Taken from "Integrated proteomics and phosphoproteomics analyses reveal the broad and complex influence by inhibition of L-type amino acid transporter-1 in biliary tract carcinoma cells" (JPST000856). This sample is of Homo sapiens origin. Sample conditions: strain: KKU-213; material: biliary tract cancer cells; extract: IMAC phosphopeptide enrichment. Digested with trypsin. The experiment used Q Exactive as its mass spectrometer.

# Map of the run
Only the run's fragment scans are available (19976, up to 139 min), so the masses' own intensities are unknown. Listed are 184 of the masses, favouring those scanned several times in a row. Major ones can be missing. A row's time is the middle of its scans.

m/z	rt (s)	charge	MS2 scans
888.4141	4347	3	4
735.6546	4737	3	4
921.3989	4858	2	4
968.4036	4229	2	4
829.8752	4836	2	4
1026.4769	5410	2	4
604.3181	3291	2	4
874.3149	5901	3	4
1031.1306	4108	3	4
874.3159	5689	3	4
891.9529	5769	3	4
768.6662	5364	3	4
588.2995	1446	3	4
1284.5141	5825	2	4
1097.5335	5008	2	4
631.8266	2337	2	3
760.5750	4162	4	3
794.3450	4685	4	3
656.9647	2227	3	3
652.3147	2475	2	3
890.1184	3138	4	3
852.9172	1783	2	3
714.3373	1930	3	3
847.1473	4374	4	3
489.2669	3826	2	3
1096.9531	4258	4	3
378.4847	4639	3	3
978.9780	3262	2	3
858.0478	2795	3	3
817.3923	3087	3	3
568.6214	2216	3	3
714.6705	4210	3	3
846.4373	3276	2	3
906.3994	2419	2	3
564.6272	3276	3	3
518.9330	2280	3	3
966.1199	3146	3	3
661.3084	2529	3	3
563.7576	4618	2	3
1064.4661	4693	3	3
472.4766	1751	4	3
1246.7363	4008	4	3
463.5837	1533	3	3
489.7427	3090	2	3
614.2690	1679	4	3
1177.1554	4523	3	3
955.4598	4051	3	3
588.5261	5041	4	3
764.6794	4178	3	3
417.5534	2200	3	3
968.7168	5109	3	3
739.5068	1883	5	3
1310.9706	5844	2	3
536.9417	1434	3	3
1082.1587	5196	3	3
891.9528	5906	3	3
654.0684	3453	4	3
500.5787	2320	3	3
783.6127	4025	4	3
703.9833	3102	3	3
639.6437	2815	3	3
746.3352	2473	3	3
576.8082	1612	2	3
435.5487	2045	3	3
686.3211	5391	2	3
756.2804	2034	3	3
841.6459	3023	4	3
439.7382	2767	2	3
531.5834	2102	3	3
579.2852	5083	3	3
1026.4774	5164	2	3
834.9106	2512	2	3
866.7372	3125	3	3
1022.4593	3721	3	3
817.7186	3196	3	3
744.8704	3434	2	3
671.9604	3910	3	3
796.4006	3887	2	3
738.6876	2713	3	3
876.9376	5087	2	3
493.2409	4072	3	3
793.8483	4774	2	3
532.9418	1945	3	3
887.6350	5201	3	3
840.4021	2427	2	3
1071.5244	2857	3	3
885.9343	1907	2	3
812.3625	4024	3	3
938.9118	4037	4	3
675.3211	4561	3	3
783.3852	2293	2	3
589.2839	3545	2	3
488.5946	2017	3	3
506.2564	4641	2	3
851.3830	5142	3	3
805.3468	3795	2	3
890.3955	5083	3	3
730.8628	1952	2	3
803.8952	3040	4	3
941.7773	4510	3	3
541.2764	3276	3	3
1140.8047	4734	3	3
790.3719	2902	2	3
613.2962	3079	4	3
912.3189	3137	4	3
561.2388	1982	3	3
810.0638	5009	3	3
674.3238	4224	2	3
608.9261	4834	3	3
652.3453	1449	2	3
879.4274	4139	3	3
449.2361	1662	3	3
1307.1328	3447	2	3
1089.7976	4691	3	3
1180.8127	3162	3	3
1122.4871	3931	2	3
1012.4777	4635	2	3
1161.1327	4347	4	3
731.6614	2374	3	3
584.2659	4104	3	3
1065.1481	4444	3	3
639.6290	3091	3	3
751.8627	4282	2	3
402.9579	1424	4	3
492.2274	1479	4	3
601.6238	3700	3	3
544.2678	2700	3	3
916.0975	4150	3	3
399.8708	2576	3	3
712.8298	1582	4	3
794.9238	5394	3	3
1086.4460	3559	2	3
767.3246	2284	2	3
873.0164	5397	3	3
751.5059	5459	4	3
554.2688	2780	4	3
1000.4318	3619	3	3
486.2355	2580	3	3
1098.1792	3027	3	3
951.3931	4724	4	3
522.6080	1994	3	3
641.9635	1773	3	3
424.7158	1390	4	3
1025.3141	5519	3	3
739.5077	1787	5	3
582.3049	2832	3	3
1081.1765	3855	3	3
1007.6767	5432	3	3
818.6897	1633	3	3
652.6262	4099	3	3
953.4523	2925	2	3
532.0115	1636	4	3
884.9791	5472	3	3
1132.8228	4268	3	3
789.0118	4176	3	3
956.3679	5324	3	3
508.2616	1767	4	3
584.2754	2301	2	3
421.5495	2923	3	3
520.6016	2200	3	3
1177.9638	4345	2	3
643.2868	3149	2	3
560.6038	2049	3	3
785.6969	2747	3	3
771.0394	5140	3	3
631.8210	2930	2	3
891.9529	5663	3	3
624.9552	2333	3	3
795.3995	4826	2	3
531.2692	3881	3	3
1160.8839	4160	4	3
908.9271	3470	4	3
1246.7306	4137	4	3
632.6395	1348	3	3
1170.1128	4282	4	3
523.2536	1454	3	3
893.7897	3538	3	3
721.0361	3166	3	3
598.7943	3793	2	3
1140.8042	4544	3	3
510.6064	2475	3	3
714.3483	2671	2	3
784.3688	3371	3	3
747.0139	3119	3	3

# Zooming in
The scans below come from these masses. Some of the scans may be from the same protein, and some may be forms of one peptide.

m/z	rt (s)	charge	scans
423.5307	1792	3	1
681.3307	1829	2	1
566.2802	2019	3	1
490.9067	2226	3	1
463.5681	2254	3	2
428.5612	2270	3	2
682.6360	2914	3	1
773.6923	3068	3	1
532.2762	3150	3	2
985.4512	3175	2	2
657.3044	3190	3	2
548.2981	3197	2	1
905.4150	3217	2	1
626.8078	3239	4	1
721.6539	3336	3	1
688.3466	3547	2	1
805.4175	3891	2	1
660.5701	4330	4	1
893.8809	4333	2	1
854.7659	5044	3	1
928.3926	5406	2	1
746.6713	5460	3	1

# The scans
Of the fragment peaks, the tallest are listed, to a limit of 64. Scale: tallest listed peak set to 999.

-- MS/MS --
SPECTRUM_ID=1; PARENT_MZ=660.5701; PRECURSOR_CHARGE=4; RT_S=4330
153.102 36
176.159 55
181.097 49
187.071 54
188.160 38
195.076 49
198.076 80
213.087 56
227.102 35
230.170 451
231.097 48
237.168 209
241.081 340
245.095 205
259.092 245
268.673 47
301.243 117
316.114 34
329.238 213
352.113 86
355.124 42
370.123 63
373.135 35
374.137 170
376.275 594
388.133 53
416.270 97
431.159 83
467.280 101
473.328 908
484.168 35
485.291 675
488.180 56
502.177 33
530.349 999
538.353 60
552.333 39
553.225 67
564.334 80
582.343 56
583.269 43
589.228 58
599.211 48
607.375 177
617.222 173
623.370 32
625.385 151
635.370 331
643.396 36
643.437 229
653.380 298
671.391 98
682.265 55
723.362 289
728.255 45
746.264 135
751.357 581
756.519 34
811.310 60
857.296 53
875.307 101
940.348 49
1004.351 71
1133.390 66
Annotated peaks: y1 = 376.275 | y2 = 473.328 | y2(2+) = 237.168 | y3 = 530.349 | y4 = 643.437 | y5 = 756.519 | b1 = 329.238 | b2 = 416.270 | b3 = 583.269 | b5 = 751.357 | b3-98 = 485.291 | b4-98 = 582.343 | b5-98 = 653.380 | a1 = 301.243 | a5 = 723.362 | int(EG) = 187.071 | int(EE-28) = 231.097 | int(EE-18) = 241.081 | int(PM[+15.9949]) = 245.095 | int(EE) = 259.092 | int(GEE) = 316.114 | int(EEE-18) = 370.123 | int(EGGE) = 373.135 | int(PM[+15.9949]E) = 374.137 | int(EEE) = 388.133 | int(PM[+15.9949]EG) = 431.159 | int(PM[+15.9949]EGG) = 488.180 | int(PM[+15.9949]EGGE) = 617.222 | whole tag = 230.170
Possible identities:
  [+229.1629]-VSS[+79.9663]PAPM[+15.9949]EGGEEEEELLGPK[+229.1629] [secure, 98%]
From: AT-rich interactive domain-containing protein 1A (ARID1A, O14497)

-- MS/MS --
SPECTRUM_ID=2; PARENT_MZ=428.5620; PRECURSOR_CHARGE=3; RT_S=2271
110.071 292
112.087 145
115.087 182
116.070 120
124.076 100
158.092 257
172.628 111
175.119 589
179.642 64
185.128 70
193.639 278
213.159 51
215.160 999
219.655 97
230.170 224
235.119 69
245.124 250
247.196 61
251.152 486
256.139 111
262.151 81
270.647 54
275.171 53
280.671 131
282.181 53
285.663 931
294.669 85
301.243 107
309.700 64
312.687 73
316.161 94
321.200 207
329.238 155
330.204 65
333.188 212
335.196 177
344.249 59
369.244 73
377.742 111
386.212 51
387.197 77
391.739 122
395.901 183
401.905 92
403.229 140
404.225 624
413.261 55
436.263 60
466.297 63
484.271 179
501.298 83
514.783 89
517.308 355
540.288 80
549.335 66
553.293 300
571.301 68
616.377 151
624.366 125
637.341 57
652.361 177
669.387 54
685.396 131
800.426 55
Annotated peaks: y1 = 175.119 | y2 = 262.151 | y3 = 333.188 | y4 = 404.225 | y5 = 517.308 | y6 = 616.377 | b1(2+) = 193.639 | b2 = 501.298 | b2(2+) = 251.152 | y1-17 = 158.092 | y2-17 = 245.124 | y3-17 = 316.161 | y4-18 = 386.212 | y4-17 = 387.197 | y7-98 = 685.396 | y8-98 = 800.426 | b2-17 = 484.271 | b3-98(2+) = 285.663 | b4-98 = 669.387 | b4-98(2+) = 335.196 | b5-98(2+) = 391.739 | prec-98(3+) = 395.901 | int(LA) = 185.128 | int(VL) = 213.159 | immonium R-17 = 112.087 | whole tag = 230.170
Possible identities:
  [+229.1629]-RDS[+79.9663]VLAASR [secure, 99%]
From: Inositol 1,4,5-trisphosphate-gated calcium channel ITPR1 (ITPR1, Q14643)

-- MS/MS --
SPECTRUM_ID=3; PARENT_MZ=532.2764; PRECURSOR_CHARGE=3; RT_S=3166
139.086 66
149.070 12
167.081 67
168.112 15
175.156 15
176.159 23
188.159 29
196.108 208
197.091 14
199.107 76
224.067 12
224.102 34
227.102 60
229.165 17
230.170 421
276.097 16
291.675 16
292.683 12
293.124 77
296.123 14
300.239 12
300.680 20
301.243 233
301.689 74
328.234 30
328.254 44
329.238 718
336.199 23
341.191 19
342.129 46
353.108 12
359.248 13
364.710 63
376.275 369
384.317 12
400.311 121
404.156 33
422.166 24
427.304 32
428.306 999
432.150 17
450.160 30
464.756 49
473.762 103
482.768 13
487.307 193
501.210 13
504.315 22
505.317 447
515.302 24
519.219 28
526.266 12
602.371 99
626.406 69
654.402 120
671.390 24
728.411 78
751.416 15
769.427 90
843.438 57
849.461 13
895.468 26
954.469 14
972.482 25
Annotated peaks: y1 = 376.275 | y2 = 505.317 | y3 = 602.371 | y3(2+) = 301.689 | b1 = 329.238 | b2 = 428.306 | b4 = 654.402 | b5 = 769.427 | y1-17 = 359.248 | y2-18 = 487.307 | y3-18(2+) = 292.683 | y4-98 = 671.390 | y4-98(2+) = 336.199 | y5-98 = 728.411 | y5-98(2+) = 364.710 | y6-98 = 843.438 | y7-98 = 972.482 | b5-18 = 751.416 | b7-98 = 895.468 | a1 = 301.243 | a2 = 400.311 | a4 = 626.406 | prec-18(3+) = 526.266 | int(PE-28) = 199.107 | int(PE) = 227.102 | int(PED) = 342.129 | whole tag = 230.170
Possible identities:
  [+229.1629]-VVPEDGS[+79.9663]PEK[+229.1629] [secure, 99%]
From: A-kinase anchor protein 17A (AKAP17A, Q02040)

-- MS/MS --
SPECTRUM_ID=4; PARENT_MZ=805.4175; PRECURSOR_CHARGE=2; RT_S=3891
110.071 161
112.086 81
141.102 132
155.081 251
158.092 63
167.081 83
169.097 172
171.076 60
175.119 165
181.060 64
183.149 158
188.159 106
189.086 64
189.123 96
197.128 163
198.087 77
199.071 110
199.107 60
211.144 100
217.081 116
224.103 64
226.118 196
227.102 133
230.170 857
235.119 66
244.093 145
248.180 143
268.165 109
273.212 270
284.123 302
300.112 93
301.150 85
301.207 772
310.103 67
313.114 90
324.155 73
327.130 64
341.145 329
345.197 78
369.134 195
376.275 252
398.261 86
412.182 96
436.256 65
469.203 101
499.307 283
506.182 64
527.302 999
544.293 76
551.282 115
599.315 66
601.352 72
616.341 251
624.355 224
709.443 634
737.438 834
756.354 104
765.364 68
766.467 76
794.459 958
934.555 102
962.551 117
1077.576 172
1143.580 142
Annotated peaks: y2 = 189.123 | b1 = 301.207 | b2 = 398.261 | b3 = 527.302 | b4 = 624.355 | b5 = 737.438 | b6 = 794.459 | b8 = 962.551 | b9 = 1077.576 | a1 = 273.212 | a3 = 499.307 | a5 = 709.443 | a6 = 766.467 | a8 = 934.555 | int(GPA) = 226.118 | int(PLG) = 268.165 | int(PAD) = 284.123 | int(PEP) = 324.155 | int(GPAD) = 341.145 | int(PADQ) = 412.182 | int(PLGPA) = 436.256 | int(PLGPAD) = 551.282 | whole tag = 230.170
Possible identities:
  [+229.1629]-APEPLGPADQSELG [secure, 99%]
From: Caveolae-associated protein 3 (CAVIN3, Q969G5)

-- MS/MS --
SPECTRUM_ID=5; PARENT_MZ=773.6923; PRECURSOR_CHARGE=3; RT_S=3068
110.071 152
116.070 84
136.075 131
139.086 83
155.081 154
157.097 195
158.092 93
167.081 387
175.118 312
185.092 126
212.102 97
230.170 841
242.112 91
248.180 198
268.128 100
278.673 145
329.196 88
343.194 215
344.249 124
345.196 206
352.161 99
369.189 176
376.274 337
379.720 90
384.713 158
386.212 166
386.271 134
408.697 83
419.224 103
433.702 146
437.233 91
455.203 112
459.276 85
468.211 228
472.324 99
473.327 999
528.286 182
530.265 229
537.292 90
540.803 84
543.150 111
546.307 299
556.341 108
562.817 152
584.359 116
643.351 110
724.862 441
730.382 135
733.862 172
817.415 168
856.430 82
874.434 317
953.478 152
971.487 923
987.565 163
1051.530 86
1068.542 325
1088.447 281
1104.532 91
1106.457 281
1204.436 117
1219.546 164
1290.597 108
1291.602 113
Annotated peaks: y1 = 175.118 | y3 = 386.212 | y5 = 530.265 | y6 = 643.351 | y7 = 730.382 | y8 = 817.415 | y9 = 874.434 | y10 = 971.487 | y11 = 1068.542 | b1 = 386.271 | y1-17 = 158.092 | y3-17 = 369.189 | y9-18 = 856.430 | y10-18 = 953.478 | b3-98 = 556.341 | b3-98(2+) = 278.673 | b4-98(2+) = 343.194 | b5-18(2+) = 433.702 | b6-98(2+) = 437.233 | int(PGS) = 242.112 | whole tag = 230.170
Possible identities:
  [+229.1629]-RTS[+79.9663]ETSIS[+79.9663]PPGSSIGSPNR [favoured, 70%]
  [+229.1629]-RT[+79.9663]SETSIS[+79.9663]PPGSSIGSPNR [outside chance, 20%]
  [+229.1629]-RTS[+79.9663]ET[+79.9663]SISPPGSSIGSPNR [outside chance, 5%]
These differ only in where the modification sits.
From: Actin-binding LIM protein 3 (ABLIM3, O94929)

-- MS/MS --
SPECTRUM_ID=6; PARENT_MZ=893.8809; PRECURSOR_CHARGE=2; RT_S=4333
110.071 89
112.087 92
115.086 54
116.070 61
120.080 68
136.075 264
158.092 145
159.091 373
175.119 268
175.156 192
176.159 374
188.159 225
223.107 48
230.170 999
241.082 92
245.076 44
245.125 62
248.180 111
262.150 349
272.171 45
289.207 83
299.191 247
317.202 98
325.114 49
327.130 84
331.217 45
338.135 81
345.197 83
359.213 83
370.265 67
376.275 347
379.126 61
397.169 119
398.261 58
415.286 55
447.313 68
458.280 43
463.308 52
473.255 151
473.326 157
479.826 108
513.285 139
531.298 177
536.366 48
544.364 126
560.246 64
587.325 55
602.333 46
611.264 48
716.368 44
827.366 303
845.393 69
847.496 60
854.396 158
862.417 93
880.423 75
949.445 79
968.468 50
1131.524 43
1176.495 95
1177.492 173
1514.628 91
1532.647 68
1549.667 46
Annotated peaks: y1 = 175.119 | y2 = 262.150 | y6 = 827.366 | y9 = 1176.495 | b1 = 397.169 | b3 = 611.264 | y1-17 = 158.092 | y2-17 = 245.125 | y4-17 = 560.246 | b2-98 = 398.261 | b3-98 = 513.285 | b6-98 = 862.417 | b7-98 = 949.445 | immonium R-17 = 112.087 | immonium Y = 136.075 | immonium W = 159.091 | whole tag = 230.170
Possible identities:
  [+229.1629]-S[+79.9663]VDAYDSYWESR [secure, 99%]
From: Spermatogenesis-associated protein 2 (SPATA2, Q9UM82)

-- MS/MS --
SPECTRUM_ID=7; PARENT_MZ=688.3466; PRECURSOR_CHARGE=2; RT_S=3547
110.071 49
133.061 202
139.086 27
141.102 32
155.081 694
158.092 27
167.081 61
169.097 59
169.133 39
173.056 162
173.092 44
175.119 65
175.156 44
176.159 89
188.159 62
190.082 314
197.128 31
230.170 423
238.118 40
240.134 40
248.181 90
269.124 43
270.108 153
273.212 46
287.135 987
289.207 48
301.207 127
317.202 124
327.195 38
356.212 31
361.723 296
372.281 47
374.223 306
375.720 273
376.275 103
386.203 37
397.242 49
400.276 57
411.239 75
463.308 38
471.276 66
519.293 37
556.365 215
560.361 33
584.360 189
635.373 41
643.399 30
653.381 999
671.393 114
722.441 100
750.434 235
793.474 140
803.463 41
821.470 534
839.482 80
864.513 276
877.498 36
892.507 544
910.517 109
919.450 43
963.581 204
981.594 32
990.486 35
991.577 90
Annotated peaks: y1 = 133.061 | y2 = 190.082 | y3 = 287.135 | y4 = 386.203 | b1 = 317.202 | b2 = 374.223 | b3 = 471.276 | b4 = 584.360 | b7 = 919.450 | b8 = 990.486 | y2-17 = 173.056 | y3-18 = 269.124 | y3-17 = 270.108 | b2-18 = 356.212 | b5-98 = 653.381 | b6-98 = 750.434 | b7-98 = 821.470 | b8-98 = 892.507 | b9-98 = 991.577 | a1 = 289.207 | a4 = 556.365 | int(PA-28) = 141.102 | int(GP) = 155.081 | int(PA) = 169.097 | int(VP-28) = 169.133 | int(VP) = 197.128 | int(PAA) = 240.134 | whole tag = 230.170
Possible identities:
  [+229.1629]-SGPLS[+79.9663]PAAVPGN [secure, 99%]
From: AT-rich interactive domain-containing protein 1A (ARID1A, O14497)

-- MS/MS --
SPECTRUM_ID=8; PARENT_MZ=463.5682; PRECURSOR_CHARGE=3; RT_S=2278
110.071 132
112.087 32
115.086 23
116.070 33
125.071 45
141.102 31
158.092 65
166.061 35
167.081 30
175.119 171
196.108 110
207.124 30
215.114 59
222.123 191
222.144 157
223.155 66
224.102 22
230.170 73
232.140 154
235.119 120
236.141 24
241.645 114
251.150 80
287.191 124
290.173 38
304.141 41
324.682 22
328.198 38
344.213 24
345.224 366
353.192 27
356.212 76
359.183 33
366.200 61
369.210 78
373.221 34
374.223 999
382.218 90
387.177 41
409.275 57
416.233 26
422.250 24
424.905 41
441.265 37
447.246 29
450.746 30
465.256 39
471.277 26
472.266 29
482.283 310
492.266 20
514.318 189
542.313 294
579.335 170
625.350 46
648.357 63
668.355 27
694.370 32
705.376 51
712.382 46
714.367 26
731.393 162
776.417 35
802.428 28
Annotated peaks: y1 = 175.119 | y2 = 232.140 | y3 = 345.224 | y4 = 482.283 | y4(2+) = 241.645 | y5 = 579.335 | y5(2+) = 290.173 | b1 = 287.191 | b2 = 374.223 | b3 = 471.277 | b4 = 542.313 | y1-17 = 158.092 | y2-17 = 215.114 | y3-17 = 328.198 | y4-17 = 465.256 | y6-98 = 648.357 | y6-98(2+) = 324.682 | b2-18 = 356.212 | b5-18 = 625.350 | b6-98 = 712.382 | a4 = 514.318 | int(PH-28) = 207.124 | int(HL-28) = 223.155 | int(PH) = 235.119 | int(HL) = 251.150 | immonium H = 110.071 | immonium R-17 = 112.087 | whole tag = 230.170
Possible identities:
  [+229.1629]-GSPATS[+79.9663]PHLGR [secure, 98%]
From: Ras and Rab interactor 1 (RIN1, Q13671)

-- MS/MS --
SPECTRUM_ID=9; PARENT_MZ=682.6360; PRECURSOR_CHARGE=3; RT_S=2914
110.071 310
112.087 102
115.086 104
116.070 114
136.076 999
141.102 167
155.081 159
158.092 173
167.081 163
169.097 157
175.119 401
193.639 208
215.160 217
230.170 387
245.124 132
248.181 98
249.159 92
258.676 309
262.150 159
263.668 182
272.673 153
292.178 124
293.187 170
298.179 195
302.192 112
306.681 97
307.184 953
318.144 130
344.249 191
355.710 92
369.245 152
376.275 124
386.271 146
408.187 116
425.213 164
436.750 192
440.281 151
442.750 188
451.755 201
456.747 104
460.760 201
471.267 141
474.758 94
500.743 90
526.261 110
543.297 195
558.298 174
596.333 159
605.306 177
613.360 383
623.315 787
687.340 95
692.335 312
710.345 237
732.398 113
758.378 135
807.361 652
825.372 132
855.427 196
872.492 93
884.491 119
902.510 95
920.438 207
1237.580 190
Annotated peaks: y1 = 175.119 | y2 = 262.150 | y3 = 425.213 | y4 = 526.261 | y5 = 623.315 | b1 = 386.271 | b1(2+) = 193.639 | b3(2+) = 272.673 | y1-17 = 158.092 | y2-17 = 245.124 | y3-17 = 408.187 | y5-18 = 605.306 | y6-98 = 692.335 | y7-98 = 807.361 | y8-98 = 920.438 | y11-98 = 1237.580 | b2-17 = 440.281 | b3-18(2+) = 263.668 | b4-98 = 613.360 | b4-98(2+) = 307.184 | b5-98(2+) = 355.710 | int(PG) = 155.081 | int(PGY) = 318.144 | immonium R-17 = 112.087 | immonium Y = 136.076 | whole tag = 230.170
Possible identities:
  [+229.1629]-RASS[+79.9663]PGYIDS[+79.9663]PTYSR [probable, 85%]
  [+229.1629]-RAS[+79.9663]SPGYIDS[+79.9663]PTYSR [outside chance, 10%]
These differ only in where the modification sits.
From: Actin-binding LIM protein 3 (ABLIM3, O94929)

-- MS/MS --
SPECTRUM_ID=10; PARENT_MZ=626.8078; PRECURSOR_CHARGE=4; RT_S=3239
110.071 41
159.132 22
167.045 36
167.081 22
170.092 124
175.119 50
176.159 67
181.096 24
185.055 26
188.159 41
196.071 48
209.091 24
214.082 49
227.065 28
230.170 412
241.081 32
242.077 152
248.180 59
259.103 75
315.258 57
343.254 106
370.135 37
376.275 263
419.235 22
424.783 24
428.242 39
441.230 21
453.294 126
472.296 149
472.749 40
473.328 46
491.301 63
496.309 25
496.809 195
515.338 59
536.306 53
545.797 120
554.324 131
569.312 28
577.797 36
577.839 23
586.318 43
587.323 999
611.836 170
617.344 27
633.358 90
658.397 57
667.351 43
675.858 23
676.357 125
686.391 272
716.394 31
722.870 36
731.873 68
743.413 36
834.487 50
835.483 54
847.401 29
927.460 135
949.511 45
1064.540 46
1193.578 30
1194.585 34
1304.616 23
Annotated peaks: no ion series assigned
Possible identities: unidentified

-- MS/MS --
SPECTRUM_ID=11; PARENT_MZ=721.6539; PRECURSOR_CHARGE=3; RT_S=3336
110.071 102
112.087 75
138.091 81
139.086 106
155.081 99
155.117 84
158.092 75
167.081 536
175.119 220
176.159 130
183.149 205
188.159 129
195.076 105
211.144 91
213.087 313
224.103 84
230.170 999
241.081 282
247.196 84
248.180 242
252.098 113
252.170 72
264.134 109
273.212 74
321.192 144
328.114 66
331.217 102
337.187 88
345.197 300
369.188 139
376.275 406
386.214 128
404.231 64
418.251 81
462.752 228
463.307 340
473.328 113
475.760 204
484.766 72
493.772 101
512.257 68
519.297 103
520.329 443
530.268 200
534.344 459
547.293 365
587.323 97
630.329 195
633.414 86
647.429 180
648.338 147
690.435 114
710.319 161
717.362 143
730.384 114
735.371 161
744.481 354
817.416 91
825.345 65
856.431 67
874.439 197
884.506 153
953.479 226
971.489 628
Annotated peaks: y1 = 175.119 | y3 = 386.214 | y5 = 530.268 | y7 = 730.384 | y8 = 817.416 | y9 = 874.439 | y10 = 971.489 | b1 = 331.217 | b2 = 418.251 | b3 = 547.293 | b4 = 648.338 | y1-17 = 158.092 | y3-17 = 369.188 | y5-18 = 512.257 | y9-18 = 856.431 | y10-18 = 953.479 | b4-18 = 630.329 | b5-98 = 717.362 | a3 = 519.297 | immonium R-17 = 112.087 | whole tag = 230.170
Possible identities:
  [+229.1629]-TSETS[+79.9663]IS[+79.9663]PPGSSIGSPNR [probable, 95%]
From: Actin-binding LIM protein 3 (ABLIM3, O94929)

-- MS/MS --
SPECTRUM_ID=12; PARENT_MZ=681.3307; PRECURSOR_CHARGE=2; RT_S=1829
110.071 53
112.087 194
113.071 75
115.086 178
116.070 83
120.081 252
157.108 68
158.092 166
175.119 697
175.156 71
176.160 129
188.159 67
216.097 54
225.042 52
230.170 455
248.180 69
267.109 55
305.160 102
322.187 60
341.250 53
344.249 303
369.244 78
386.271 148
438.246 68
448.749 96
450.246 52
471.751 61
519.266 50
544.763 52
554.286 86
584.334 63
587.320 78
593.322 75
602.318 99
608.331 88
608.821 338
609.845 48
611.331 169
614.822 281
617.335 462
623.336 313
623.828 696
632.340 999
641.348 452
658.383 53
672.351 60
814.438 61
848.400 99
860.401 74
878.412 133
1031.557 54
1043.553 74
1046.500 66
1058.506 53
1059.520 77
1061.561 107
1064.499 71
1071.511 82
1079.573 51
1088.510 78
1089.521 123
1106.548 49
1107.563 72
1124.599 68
Annotated peaks: y1 = 175.119 | y2 = 322.187 | y3 = 450.246 | b1 = 386.271 | b4 = 658.383 | y1-18 = 157.108 | y1-17 = 158.092 | y2-17 = 305.160 | y4-98 = 519.266 | y8-98 = 878.412 | b3-17 = 584.334 | b6-98 = 814.438 | b7-98(2+) = 471.751 | prec-98(2+) = 632.340 | immonium R-17 = 112.087 | immonium F = 120.081 | whole tag = 230.170
Possible identities:
  [+229.1629]-RSQGSS[+79.9663]QFR [probable, 90%]
  [+229.1629]-RSQGS[+79.9663]SQFR [outside chance, 10%]
These differ only in where the modification sits.
From: Serine/threonine-protein phosphatase 2A 56 kDa regulatory subunit alpha isoform (PPP2R5A, Q15172)

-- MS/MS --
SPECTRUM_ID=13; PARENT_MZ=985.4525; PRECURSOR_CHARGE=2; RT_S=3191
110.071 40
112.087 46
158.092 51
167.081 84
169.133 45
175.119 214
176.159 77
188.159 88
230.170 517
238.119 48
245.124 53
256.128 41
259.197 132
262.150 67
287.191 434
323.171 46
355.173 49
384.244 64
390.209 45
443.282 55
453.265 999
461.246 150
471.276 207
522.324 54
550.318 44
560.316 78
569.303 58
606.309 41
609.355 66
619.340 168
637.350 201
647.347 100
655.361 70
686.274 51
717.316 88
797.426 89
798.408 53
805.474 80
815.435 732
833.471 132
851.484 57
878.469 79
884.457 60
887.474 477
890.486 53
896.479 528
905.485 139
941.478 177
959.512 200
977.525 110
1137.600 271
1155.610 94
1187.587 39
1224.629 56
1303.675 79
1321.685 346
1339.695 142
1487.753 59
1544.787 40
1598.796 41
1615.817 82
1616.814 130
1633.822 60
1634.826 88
Annotated peaks: y1 = 175.119 | y2 = 262.150 | y3 = 390.209 | y4 = 461.246 | y5 = 560.316 | y6 = 647.347 | y8 = 815.435 | b1 = 287.191 | b2 = 384.244 | y1-17 = 158.092 | y2-17 = 245.124 | y8-18 = 797.426 | y8-17 = 798.408 | y9-98 = 884.457 | y10-98 = 941.478 | y12-98 = 1137.600 | y12-98(2+) = 569.303 | y13-98 = 1224.629 | y14-98 = 1321.685 | b3-98 = 453.265 | b4-98 = 550.318 | b5-98 = 637.350 | b5-18 = 717.316 | b7-98 = 833.471 | b8-98 = 890.486 | a1 = 259.197 | int(PAS-18) = 238.119 | int(PAS) = 256.128 | immonium R-17 = 112.087 | whole tag = 230.170
Possible identities:
  [+229.1629]-GPS[+79.9663]PSPVGS[+79.9663]PASVAQSR [probable, 95%]
From: AT-rich interactive domain-containing protein 1A (ARID1A, O14497)

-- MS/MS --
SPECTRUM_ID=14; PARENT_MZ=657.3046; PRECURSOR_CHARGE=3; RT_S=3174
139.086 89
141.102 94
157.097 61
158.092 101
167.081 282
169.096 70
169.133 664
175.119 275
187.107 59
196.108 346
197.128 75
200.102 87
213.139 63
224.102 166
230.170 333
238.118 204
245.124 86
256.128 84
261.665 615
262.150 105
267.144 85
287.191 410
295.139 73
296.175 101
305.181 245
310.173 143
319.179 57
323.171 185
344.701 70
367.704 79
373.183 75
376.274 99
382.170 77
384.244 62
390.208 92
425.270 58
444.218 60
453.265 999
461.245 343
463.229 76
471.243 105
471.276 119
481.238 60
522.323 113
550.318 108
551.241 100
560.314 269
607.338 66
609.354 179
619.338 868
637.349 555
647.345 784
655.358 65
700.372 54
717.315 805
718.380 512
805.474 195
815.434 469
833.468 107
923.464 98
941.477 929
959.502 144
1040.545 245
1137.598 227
Same neutral mass as scan 13, in a different charge state and at about the same time. Shared peaks include scan 13's b2, y1, y2, y3, y4, y5, y6 and y8.
Annotated peaks: y1 = 175.119 | y2 = 262.150 | y3 = 390.208 | y4 = 461.245 | y5 = 560.314 | y6 = 647.345 | y7 = 718.380 | y8 = 815.434 | b1 = 287.191 | b2 = 384.244 | b3 = 551.241 | y1-17 = 158.092 | y2-17 = 245.124 | y3-17 = 373.183 | y4-17 = 444.218 | y7-18 = 700.372 | y10-98 = 941.477 | y10-98(2+) = 471.243 | y11-98 = 1040.545 | y12-98 = 1137.598 | b3-98 = 453.265 | b4-98 = 550.318 | b5-98 = 637.349 | b5-18 = 717.315 | b7-98 = 833.468 | int(PA-28) = 141.102 | int(VG) = 157.097 | int(PA) = 169.096 | int(PV-28) = 169.133 | int(SV) = 187.107 | int(PV) = 197.128 | int(AQ) = 200.102 | int(PAS-18) = 238.118 | int(PAS) = 256.128 | whole tag = 230.170
Possible identities:
  [+229.1629]-GPS[+79.9663]PSPVGS[+79.9663]PASVAQSR [probable, 95%]
  [+229.1629]-GPSPS[+79.9663]PVGS[+79.9663]PASVAQSR [outside chance, 5%]
These differ only in where the modification sits.
From: AT-rich interactive domain-containing protein 1A (ARID1A, O14497)

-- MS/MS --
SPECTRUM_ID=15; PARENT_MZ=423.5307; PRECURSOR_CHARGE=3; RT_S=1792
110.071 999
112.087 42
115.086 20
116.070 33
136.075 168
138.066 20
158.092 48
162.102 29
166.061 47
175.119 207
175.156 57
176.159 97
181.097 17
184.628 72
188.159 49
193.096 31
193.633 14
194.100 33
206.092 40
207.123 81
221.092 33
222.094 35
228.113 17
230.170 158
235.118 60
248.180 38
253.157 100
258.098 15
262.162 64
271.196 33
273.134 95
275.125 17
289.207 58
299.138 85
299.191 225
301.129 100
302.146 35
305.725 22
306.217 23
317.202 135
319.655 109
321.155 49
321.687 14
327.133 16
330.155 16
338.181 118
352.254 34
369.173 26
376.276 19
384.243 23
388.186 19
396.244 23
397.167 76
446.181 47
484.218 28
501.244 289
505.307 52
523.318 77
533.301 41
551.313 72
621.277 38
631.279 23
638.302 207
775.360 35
Annotated peaks: y1 = 175.119 | y2 = 338.181 | y3 = 501.244 | y4 = 638.302 | y4(2+) = 319.655 | y5 = 775.360 | y5(2+) = 388.186 | b1 = 397.167 | b3 = 631.279 | y1-17 = 158.092 | y2-17 = 321.155 | y3-17 = 484.218 | y4-17 = 621.277 | b2-98 = 396.244 | b3-98 = 533.301 | a1 = 369.173 | int(PH-28) = 207.123 | int(PH) = 235.118 | int(HY-28) = 273.134 | int(HH) = 275.125 | int(YY-28) = 299.138 | int(HY) = 301.129 | int(YY) = 327.133 | immonium H = 110.071 | immonium R-17 = 112.087 | immonium Y = 136.075 | whole tag = 230.170
Possible identities:
  [+229.1629]-S[+79.9663]PHHYYR [secure, 99%]
From: Actin-binding LIM protein 3 (ABLIM3, O94929)

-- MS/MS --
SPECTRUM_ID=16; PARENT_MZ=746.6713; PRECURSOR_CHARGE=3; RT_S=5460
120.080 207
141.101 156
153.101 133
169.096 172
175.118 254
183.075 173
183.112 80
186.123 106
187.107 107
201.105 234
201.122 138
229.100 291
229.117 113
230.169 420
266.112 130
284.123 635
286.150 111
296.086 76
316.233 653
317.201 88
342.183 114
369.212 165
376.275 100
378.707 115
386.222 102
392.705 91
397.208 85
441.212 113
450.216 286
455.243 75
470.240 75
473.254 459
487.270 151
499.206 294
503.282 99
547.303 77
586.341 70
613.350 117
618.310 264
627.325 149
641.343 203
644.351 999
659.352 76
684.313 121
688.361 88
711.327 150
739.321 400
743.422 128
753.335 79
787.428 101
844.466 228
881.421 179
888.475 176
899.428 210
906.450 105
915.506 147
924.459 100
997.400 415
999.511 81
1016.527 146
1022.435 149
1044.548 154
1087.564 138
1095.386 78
Annotated peaks: y1 = 175.118 | y4 = 547.303 | y5 = 644.351 | y6 = 743.422 | y7 = 844.466 | y8 = 915.506 | y9 = 1044.548 | b1 = 317.201 | b4 = 684.313 | b7 = 1095.386 | y2-17 = 286.150 | y5-17 = 627.325 | b2-98 = 386.222 | b3-98 = 487.270 | b4-98 = 586.341 | b5-98 = 753.335 | b7-98 = 997.400 | int(PML) = 342.183 | int(ATVP) = 369.212 | int(PMLQ) = 470.240 | whole tag = 230.169
Possible identities:
  [+229.1629]-SS[+79.9663]TVS[+79.9663]EDVEATVPMLQR [favoured, 70%]
  [+229.1629]-SST[+79.9663]VS[+79.9663]EDVEATVPMLQR [outside chance, 25%]
These differ only in where the modification sits.
From: Volume-regulated anion channel subunit LRRC8A (LRRC8A, Q8IWT6)

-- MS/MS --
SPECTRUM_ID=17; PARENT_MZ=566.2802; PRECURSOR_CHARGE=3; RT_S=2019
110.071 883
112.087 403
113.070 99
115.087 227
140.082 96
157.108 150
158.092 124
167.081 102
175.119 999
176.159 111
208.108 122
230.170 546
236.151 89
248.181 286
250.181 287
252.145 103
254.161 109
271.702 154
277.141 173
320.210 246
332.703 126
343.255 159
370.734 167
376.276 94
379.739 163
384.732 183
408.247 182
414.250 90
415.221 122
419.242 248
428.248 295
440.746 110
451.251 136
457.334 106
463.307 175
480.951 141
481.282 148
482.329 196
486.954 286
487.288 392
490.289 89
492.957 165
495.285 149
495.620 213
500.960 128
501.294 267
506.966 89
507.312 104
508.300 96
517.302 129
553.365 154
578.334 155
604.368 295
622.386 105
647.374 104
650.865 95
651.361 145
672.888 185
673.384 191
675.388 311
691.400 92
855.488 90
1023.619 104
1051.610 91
Annotated peaks: y1 = 175.119 | y5(2+) = 332.703 | b1 = 343.255 | b2(2+) = 250.181 | y1-18 = 157.108 | y1-17 = 158.092 | y3-17 = 451.251 | y5-17 = 647.374 | b2-17 = 482.329 | b3-17 = 553.365 | b4-98(2+) = 320.210 | b5-98(2+) = 384.732 | int(PVHR) = 490.289 | immonium H = 110.071 | immonium R-17 = 112.087 | whole tag = 230.170
Possible identities:
  [+229.1629]-LRAS[+79.9663]ES[+79.9663]PVHRR [secure, 99%]
From: Polyisoprenoid diphosphate/phosphate phosphohydrolase PLPP6 (PLPP6, Q8IY26)

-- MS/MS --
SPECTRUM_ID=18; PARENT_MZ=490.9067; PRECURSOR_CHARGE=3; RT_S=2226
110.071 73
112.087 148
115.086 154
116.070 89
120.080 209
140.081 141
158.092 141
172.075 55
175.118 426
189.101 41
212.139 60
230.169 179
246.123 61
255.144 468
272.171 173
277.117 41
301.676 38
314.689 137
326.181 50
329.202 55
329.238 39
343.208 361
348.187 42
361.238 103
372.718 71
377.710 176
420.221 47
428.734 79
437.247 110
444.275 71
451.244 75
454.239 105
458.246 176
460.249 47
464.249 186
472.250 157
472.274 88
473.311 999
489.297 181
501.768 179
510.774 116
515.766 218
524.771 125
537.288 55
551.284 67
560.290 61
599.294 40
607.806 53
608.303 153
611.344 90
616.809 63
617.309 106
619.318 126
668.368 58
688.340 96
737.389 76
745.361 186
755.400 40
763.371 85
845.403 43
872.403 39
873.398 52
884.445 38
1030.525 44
Annotated peaks: y1 = 175.118 | y2 = 272.171 | y3 = 343.208 | y4 = 472.250 | y5 = 619.318 | b2 = 472.274 | b3(2+) = 314.689 | y1-17 = 158.092 | y2-17 = 255.144 | y3-17 = 326.181 | y4-18 = 454.239 | y6-98 = 688.340 | y7-98 = 745.361 | b3-17 = 611.344 | b4-17 = 668.368 | b5-98(2+) = 377.710 | b6-98(2+) = 451.244 | b7-98 = 1030.525 | b7-98(2+) = 515.766 | b8-98(2+) = 551.284 | a2 = 444.275 | prec-98(3+) = 458.246 | int(FE) = 277.117 | immonium R-17 = 112.087 | immonium F = 120.080 | whole tag = 230.169
Possible identities:
  [+229.1629]-NQRGS[+79.9663]FEAPR [secure, 99%]
From: LIM domain-containing protein ajuba (AJUBA, Q96IF1)

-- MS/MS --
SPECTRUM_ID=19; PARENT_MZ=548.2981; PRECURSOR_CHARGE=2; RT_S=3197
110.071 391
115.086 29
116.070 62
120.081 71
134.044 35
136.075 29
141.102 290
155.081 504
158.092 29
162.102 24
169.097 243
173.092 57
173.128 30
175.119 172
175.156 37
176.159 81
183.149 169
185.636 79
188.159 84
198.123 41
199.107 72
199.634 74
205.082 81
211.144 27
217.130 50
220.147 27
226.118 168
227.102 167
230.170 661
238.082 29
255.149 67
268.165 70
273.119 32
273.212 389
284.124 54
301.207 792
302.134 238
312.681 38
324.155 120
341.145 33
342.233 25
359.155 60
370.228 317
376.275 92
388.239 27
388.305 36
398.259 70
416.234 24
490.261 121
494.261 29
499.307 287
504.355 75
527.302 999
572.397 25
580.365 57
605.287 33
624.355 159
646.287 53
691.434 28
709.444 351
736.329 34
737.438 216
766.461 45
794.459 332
Compared with scan 4, the neutral mass is about 514.24 Da lighter. Recurring here: scan 4's b1, b2, b3, b4, b5 and b6.
Annotated peaks: y1 = 134.044 | y2 = 205.082 | y3 = 302.134 | y4 = 359.155 | b1 = 301.207 | b2 = 398.259 | b3 = 527.302 | b4 = 624.355 | b5 = 737.438 | b6 = 794.459 | y3-18 = 284.124 | y4-18 = 341.145 | a1 = 273.212 | a3 = 499.307 | a5 = 709.444 | a6 = 766.461 | int(PA-28) = 141.102 | int(GP) = 155.081 | int(PA) = 169.097 | int(PL-28) = 183.149 | int(PE-28) = 199.107 | int(PL) = 211.144 | int(GPA) = 226.118 | int(PE) = 227.102 | int(PLG) = 268.165 | int(PEP) = 324.155 | int(PEPLG) = 494.261 | whole tag = 230.170
Possible identities:
  [+229.1629]-APEPLGPAD [secure, 99%]
From: Caveolae-associated protein 3 (CAVIN3, Q969G5)

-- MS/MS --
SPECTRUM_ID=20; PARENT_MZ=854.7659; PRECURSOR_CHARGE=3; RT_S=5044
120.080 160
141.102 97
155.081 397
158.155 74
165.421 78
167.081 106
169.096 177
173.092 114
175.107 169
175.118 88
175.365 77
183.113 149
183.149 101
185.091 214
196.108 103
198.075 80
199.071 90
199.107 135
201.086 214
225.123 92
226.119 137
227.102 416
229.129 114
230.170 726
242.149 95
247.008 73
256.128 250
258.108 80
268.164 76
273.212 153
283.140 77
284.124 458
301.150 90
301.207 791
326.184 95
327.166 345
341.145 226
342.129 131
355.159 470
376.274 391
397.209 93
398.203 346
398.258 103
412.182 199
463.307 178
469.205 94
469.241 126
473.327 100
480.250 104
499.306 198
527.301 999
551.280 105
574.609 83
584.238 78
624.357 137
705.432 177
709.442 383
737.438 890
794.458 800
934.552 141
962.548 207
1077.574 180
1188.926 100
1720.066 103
Compared with scan 4, the neutral mass is about 952.46 Da heavier. Recurring here: that scan's b1, b2, b3, b4, b5, b6, b8 and b9.
Annotated peaks: y2 = 175.107 | b1 = 301.207 | b2 = 398.258 | b3 = 527.301 | b4 = 624.357 | b5 = 737.438 | b6 = 794.458 | b8 = 962.548 | b9 = 1077.574 | a1 = 273.212 | a3 = 499.306 | a5 = 709.442 | a8 = 934.552 | int(GPA) = 226.119 | int(PLG) = 268.164 | int(PAD) = 284.124 | int(GPAD) = 341.145 | int(PEQ) = 355.159 | int(EPLG) = 397.209 | int(PADQ) = 412.182 | int(PLGPAD) = 551.280 | whole tag = 230.170
Possible identities:
  [+229.1629]-APEPLGPADQSELGPEQLEAEVG [probable, 90%]
From: Caveolae-associated protein 3 (CAVIN3, Q969G5)

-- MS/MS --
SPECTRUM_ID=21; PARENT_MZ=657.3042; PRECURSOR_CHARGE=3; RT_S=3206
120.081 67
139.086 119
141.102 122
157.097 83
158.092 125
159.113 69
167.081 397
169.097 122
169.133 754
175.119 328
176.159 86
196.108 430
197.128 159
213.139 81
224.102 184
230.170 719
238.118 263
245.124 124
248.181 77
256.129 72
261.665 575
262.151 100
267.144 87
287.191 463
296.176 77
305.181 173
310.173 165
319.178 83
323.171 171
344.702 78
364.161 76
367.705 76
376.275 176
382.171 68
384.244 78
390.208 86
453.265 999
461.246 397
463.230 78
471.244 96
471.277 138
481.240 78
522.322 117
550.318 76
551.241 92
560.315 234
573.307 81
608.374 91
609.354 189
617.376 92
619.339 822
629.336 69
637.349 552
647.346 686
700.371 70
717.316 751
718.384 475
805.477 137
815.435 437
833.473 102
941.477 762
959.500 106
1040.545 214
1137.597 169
The same neutral mass as scan 13, in a different charge state and at about the same time. Recurring here: that scan's b2, y1, y2, y3, y4, y5, y6 and y8.
Annotated peaks: y1 = 175.119 | y2 = 262.151 | y3 = 390.208 | y4 = 461.246 | y5 = 560.315 | y6 = 647.346 | y7 = 718.384 | y8 = 815.435 | b1 = 287.191 | b2 = 384.244 | b3 = 551.241 | y1-17 = 158.092 | y2-17 = 245.124 | y6-18 = 629.336 | y7-18 = 700.371 | y10-98 = 941.477 | y10-98(2+) = 471.244 | y11-98 = 1040.545 | y12-98 = 1137.597 | b3-98 = 453.265 | b4-98 = 550.318 | b5-98 = 637.349 | b5-18 = 717.316 | b7-98 = 833.473 | int(PA-28) = 141.102 | int(VG) = 157.097 | int(PA) = 169.097 | int(PV-28) = 169.133 | int(PV) = 197.128 | int(PAS-18) = 238.118 | int(PAS) = 256.129 | whole tag = 230.170
Possible identities:
  [+229.1629]-GPS[+79.9663]PSPVGS[+79.9663]PASVAQSR [uncertain, 60%]
  [+229.1629]-GPSPS[+79.9663]PVGS[+79.9663]PASVAQSR [outside chance, 35%]
These differ only in where the modification sits.
From: AT-rich interactive domain-containing protein 1A (ARID1A, O14497)

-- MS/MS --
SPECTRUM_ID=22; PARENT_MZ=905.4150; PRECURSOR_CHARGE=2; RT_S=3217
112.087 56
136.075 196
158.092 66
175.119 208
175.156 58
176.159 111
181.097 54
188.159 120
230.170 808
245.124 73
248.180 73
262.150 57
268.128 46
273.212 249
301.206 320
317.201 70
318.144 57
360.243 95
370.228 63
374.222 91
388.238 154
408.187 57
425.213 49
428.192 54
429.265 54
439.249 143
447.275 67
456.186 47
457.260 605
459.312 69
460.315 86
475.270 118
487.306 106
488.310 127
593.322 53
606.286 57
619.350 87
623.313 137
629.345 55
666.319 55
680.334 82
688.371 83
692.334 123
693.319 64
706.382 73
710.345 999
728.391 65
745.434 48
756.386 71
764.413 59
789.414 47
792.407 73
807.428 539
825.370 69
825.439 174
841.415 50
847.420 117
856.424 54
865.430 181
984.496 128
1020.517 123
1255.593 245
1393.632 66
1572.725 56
Against scan 9, the neutral mass is about 236.07 Da lighter. Shared peaks include that scan's y1, y2, y3 and y5.
Annotated peaks: y1 = 175.119 | y2 = 262.150 | y3 = 425.213 | y5 = 623.313 | b1 = 301.206 | b2 = 388.238 | b3 = 475.270 | b5 = 629.345 | b6 = 792.407 | b8 = 1020.517 | y1-17 = 158.092 | y2-17 = 245.124 | y3-17 = 408.187 | y5-17 = 606.286 | y6-98 = 692.334 | b2-18 = 370.228 | b3-18 = 457.260 | a1 = 273.212 | a2 = 360.243 | a3 = 447.275 | a6 = 764.413 | prec-98(2+) = 856.424 | int(PGY) = 318.144 | immonium R-17 = 112.087 | immonium Y = 136.075 | whole tag = 230.170
Possible identities:
  [+229.1629]-ASSPGYIDS[+79.9663]PTYSR [probable, 95%]
From: Actin-binding LIM protein 3 (ABLIM3, O94929)

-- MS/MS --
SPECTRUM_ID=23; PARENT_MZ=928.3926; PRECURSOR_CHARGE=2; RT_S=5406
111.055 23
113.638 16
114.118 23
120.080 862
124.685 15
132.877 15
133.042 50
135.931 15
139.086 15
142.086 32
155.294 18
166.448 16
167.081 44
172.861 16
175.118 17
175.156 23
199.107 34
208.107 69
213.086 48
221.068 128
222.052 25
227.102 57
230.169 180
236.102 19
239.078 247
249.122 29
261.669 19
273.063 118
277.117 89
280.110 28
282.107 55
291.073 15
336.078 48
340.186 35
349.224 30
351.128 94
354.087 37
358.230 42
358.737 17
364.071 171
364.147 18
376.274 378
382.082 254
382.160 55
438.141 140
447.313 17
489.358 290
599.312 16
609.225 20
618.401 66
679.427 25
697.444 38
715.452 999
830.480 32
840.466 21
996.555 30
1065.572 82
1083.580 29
Annotated peaks: no ion series assigned
Possible identities: no confident match

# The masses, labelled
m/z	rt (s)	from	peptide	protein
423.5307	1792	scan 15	[+229.1629]-S[+79.9663]PHHYYR	ABLIM3
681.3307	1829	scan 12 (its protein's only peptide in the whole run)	[+229.1629]-RSQGSS[+79.9663]QFR (site uncertain)	PPP2R5A (rests on one peptide)
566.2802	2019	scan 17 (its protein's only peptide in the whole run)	[+229.1629]-LRAS[+79.9663]ES[+79.9663]PVHRR	PLPP6 (rests on one peptide)
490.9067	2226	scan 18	[+229.1629]-NQRGS[+79.9663]FEAPR	AJUBA
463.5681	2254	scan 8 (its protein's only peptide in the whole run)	[+229.1629]-GSPATS[+79.9663]PHLGR	RIN1 (rests on one peptide)
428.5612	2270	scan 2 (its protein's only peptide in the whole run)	[+229.1629]-RDS[+79.9663]VLAASR	ITPR1 (rests on one peptide)
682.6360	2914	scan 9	[+229.1629]-RASS[+79.9663]PGYIDS[+79.9663]PTYSR (site uncertain)	ABLIM3
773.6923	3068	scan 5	[+229.1629]-RTS[+79.9663]ETSIS[+79.9663]PPGSSIGSPNR (site uncertain)	ABLIM3
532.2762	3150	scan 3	[+229.1629]-VVPEDGS[+79.9663]PEK[+229.1629]	AKAP17A
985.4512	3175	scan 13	[+229.1629]-GPS[+79.9663]PSPVGS[+79.9663]PASVAQSR	ARID1A
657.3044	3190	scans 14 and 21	[+229.1629]-GPS[+79.9663]PSPVGS[+79.9663]PASVAQSR (site uncertain)	ARID1A
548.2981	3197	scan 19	[+229.1629]-APEPLGPAD	CAVIN3
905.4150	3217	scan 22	[+229.1629]-ASSPGYIDS[+79.9663]PTYSR	ABLIM3
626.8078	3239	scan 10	not assigned	-
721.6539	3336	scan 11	[+229.1629]-TSETS[+79.9663]IS[+79.9663]PPGSSIGSPNR	ABLIM3
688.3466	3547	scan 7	[+229.1629]-SGPLS[+79.9663]PAAVPGN	ARID1A
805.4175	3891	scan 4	[+229.1629]-APEPLGPADQSELG	CAVIN3
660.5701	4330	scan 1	[+229.1629]-VSS[+79.9663]PAPM[+15.9949]EGGEEEEELLGPK[+229.1629]	ARID1A
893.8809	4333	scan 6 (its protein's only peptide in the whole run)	[+229.1629]-S[+79.9663]VDAYDSYWESR	SPATA2 (rests on one peptide)
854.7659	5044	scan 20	[+229.1629]-APEPLGPADQSELGPEQLEAEVG	CAVIN3
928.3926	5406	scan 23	not assigned	-
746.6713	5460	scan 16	[+229.1629]-SS[+79.9663]TVS[+79.9663]EDVEATVPMLQR (site uncertain)	LRRC8A

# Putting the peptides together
- Scans 1, 7, 13, 14 and 21: 3 peptides of AT-rich interactive domain-containing protein 1A (ARID1A, O14497). These scans cover residues 694-722 and 1753-1772 of its 2285 residues.
- Scans 4, 19 and 20: 3 peptides of Caveolae-associated protein 3 (CAVIN3, Q969G5). These scans cover residues 141-163 of its 261 residues.
- Scans 5, 9, 11, 15 and 22: 5 peptides of Actin-binding LIM protein 3 (ABLIM3, O94929). These scans cover residues 275-293, 370-384 and 394-400 of its 683 residues.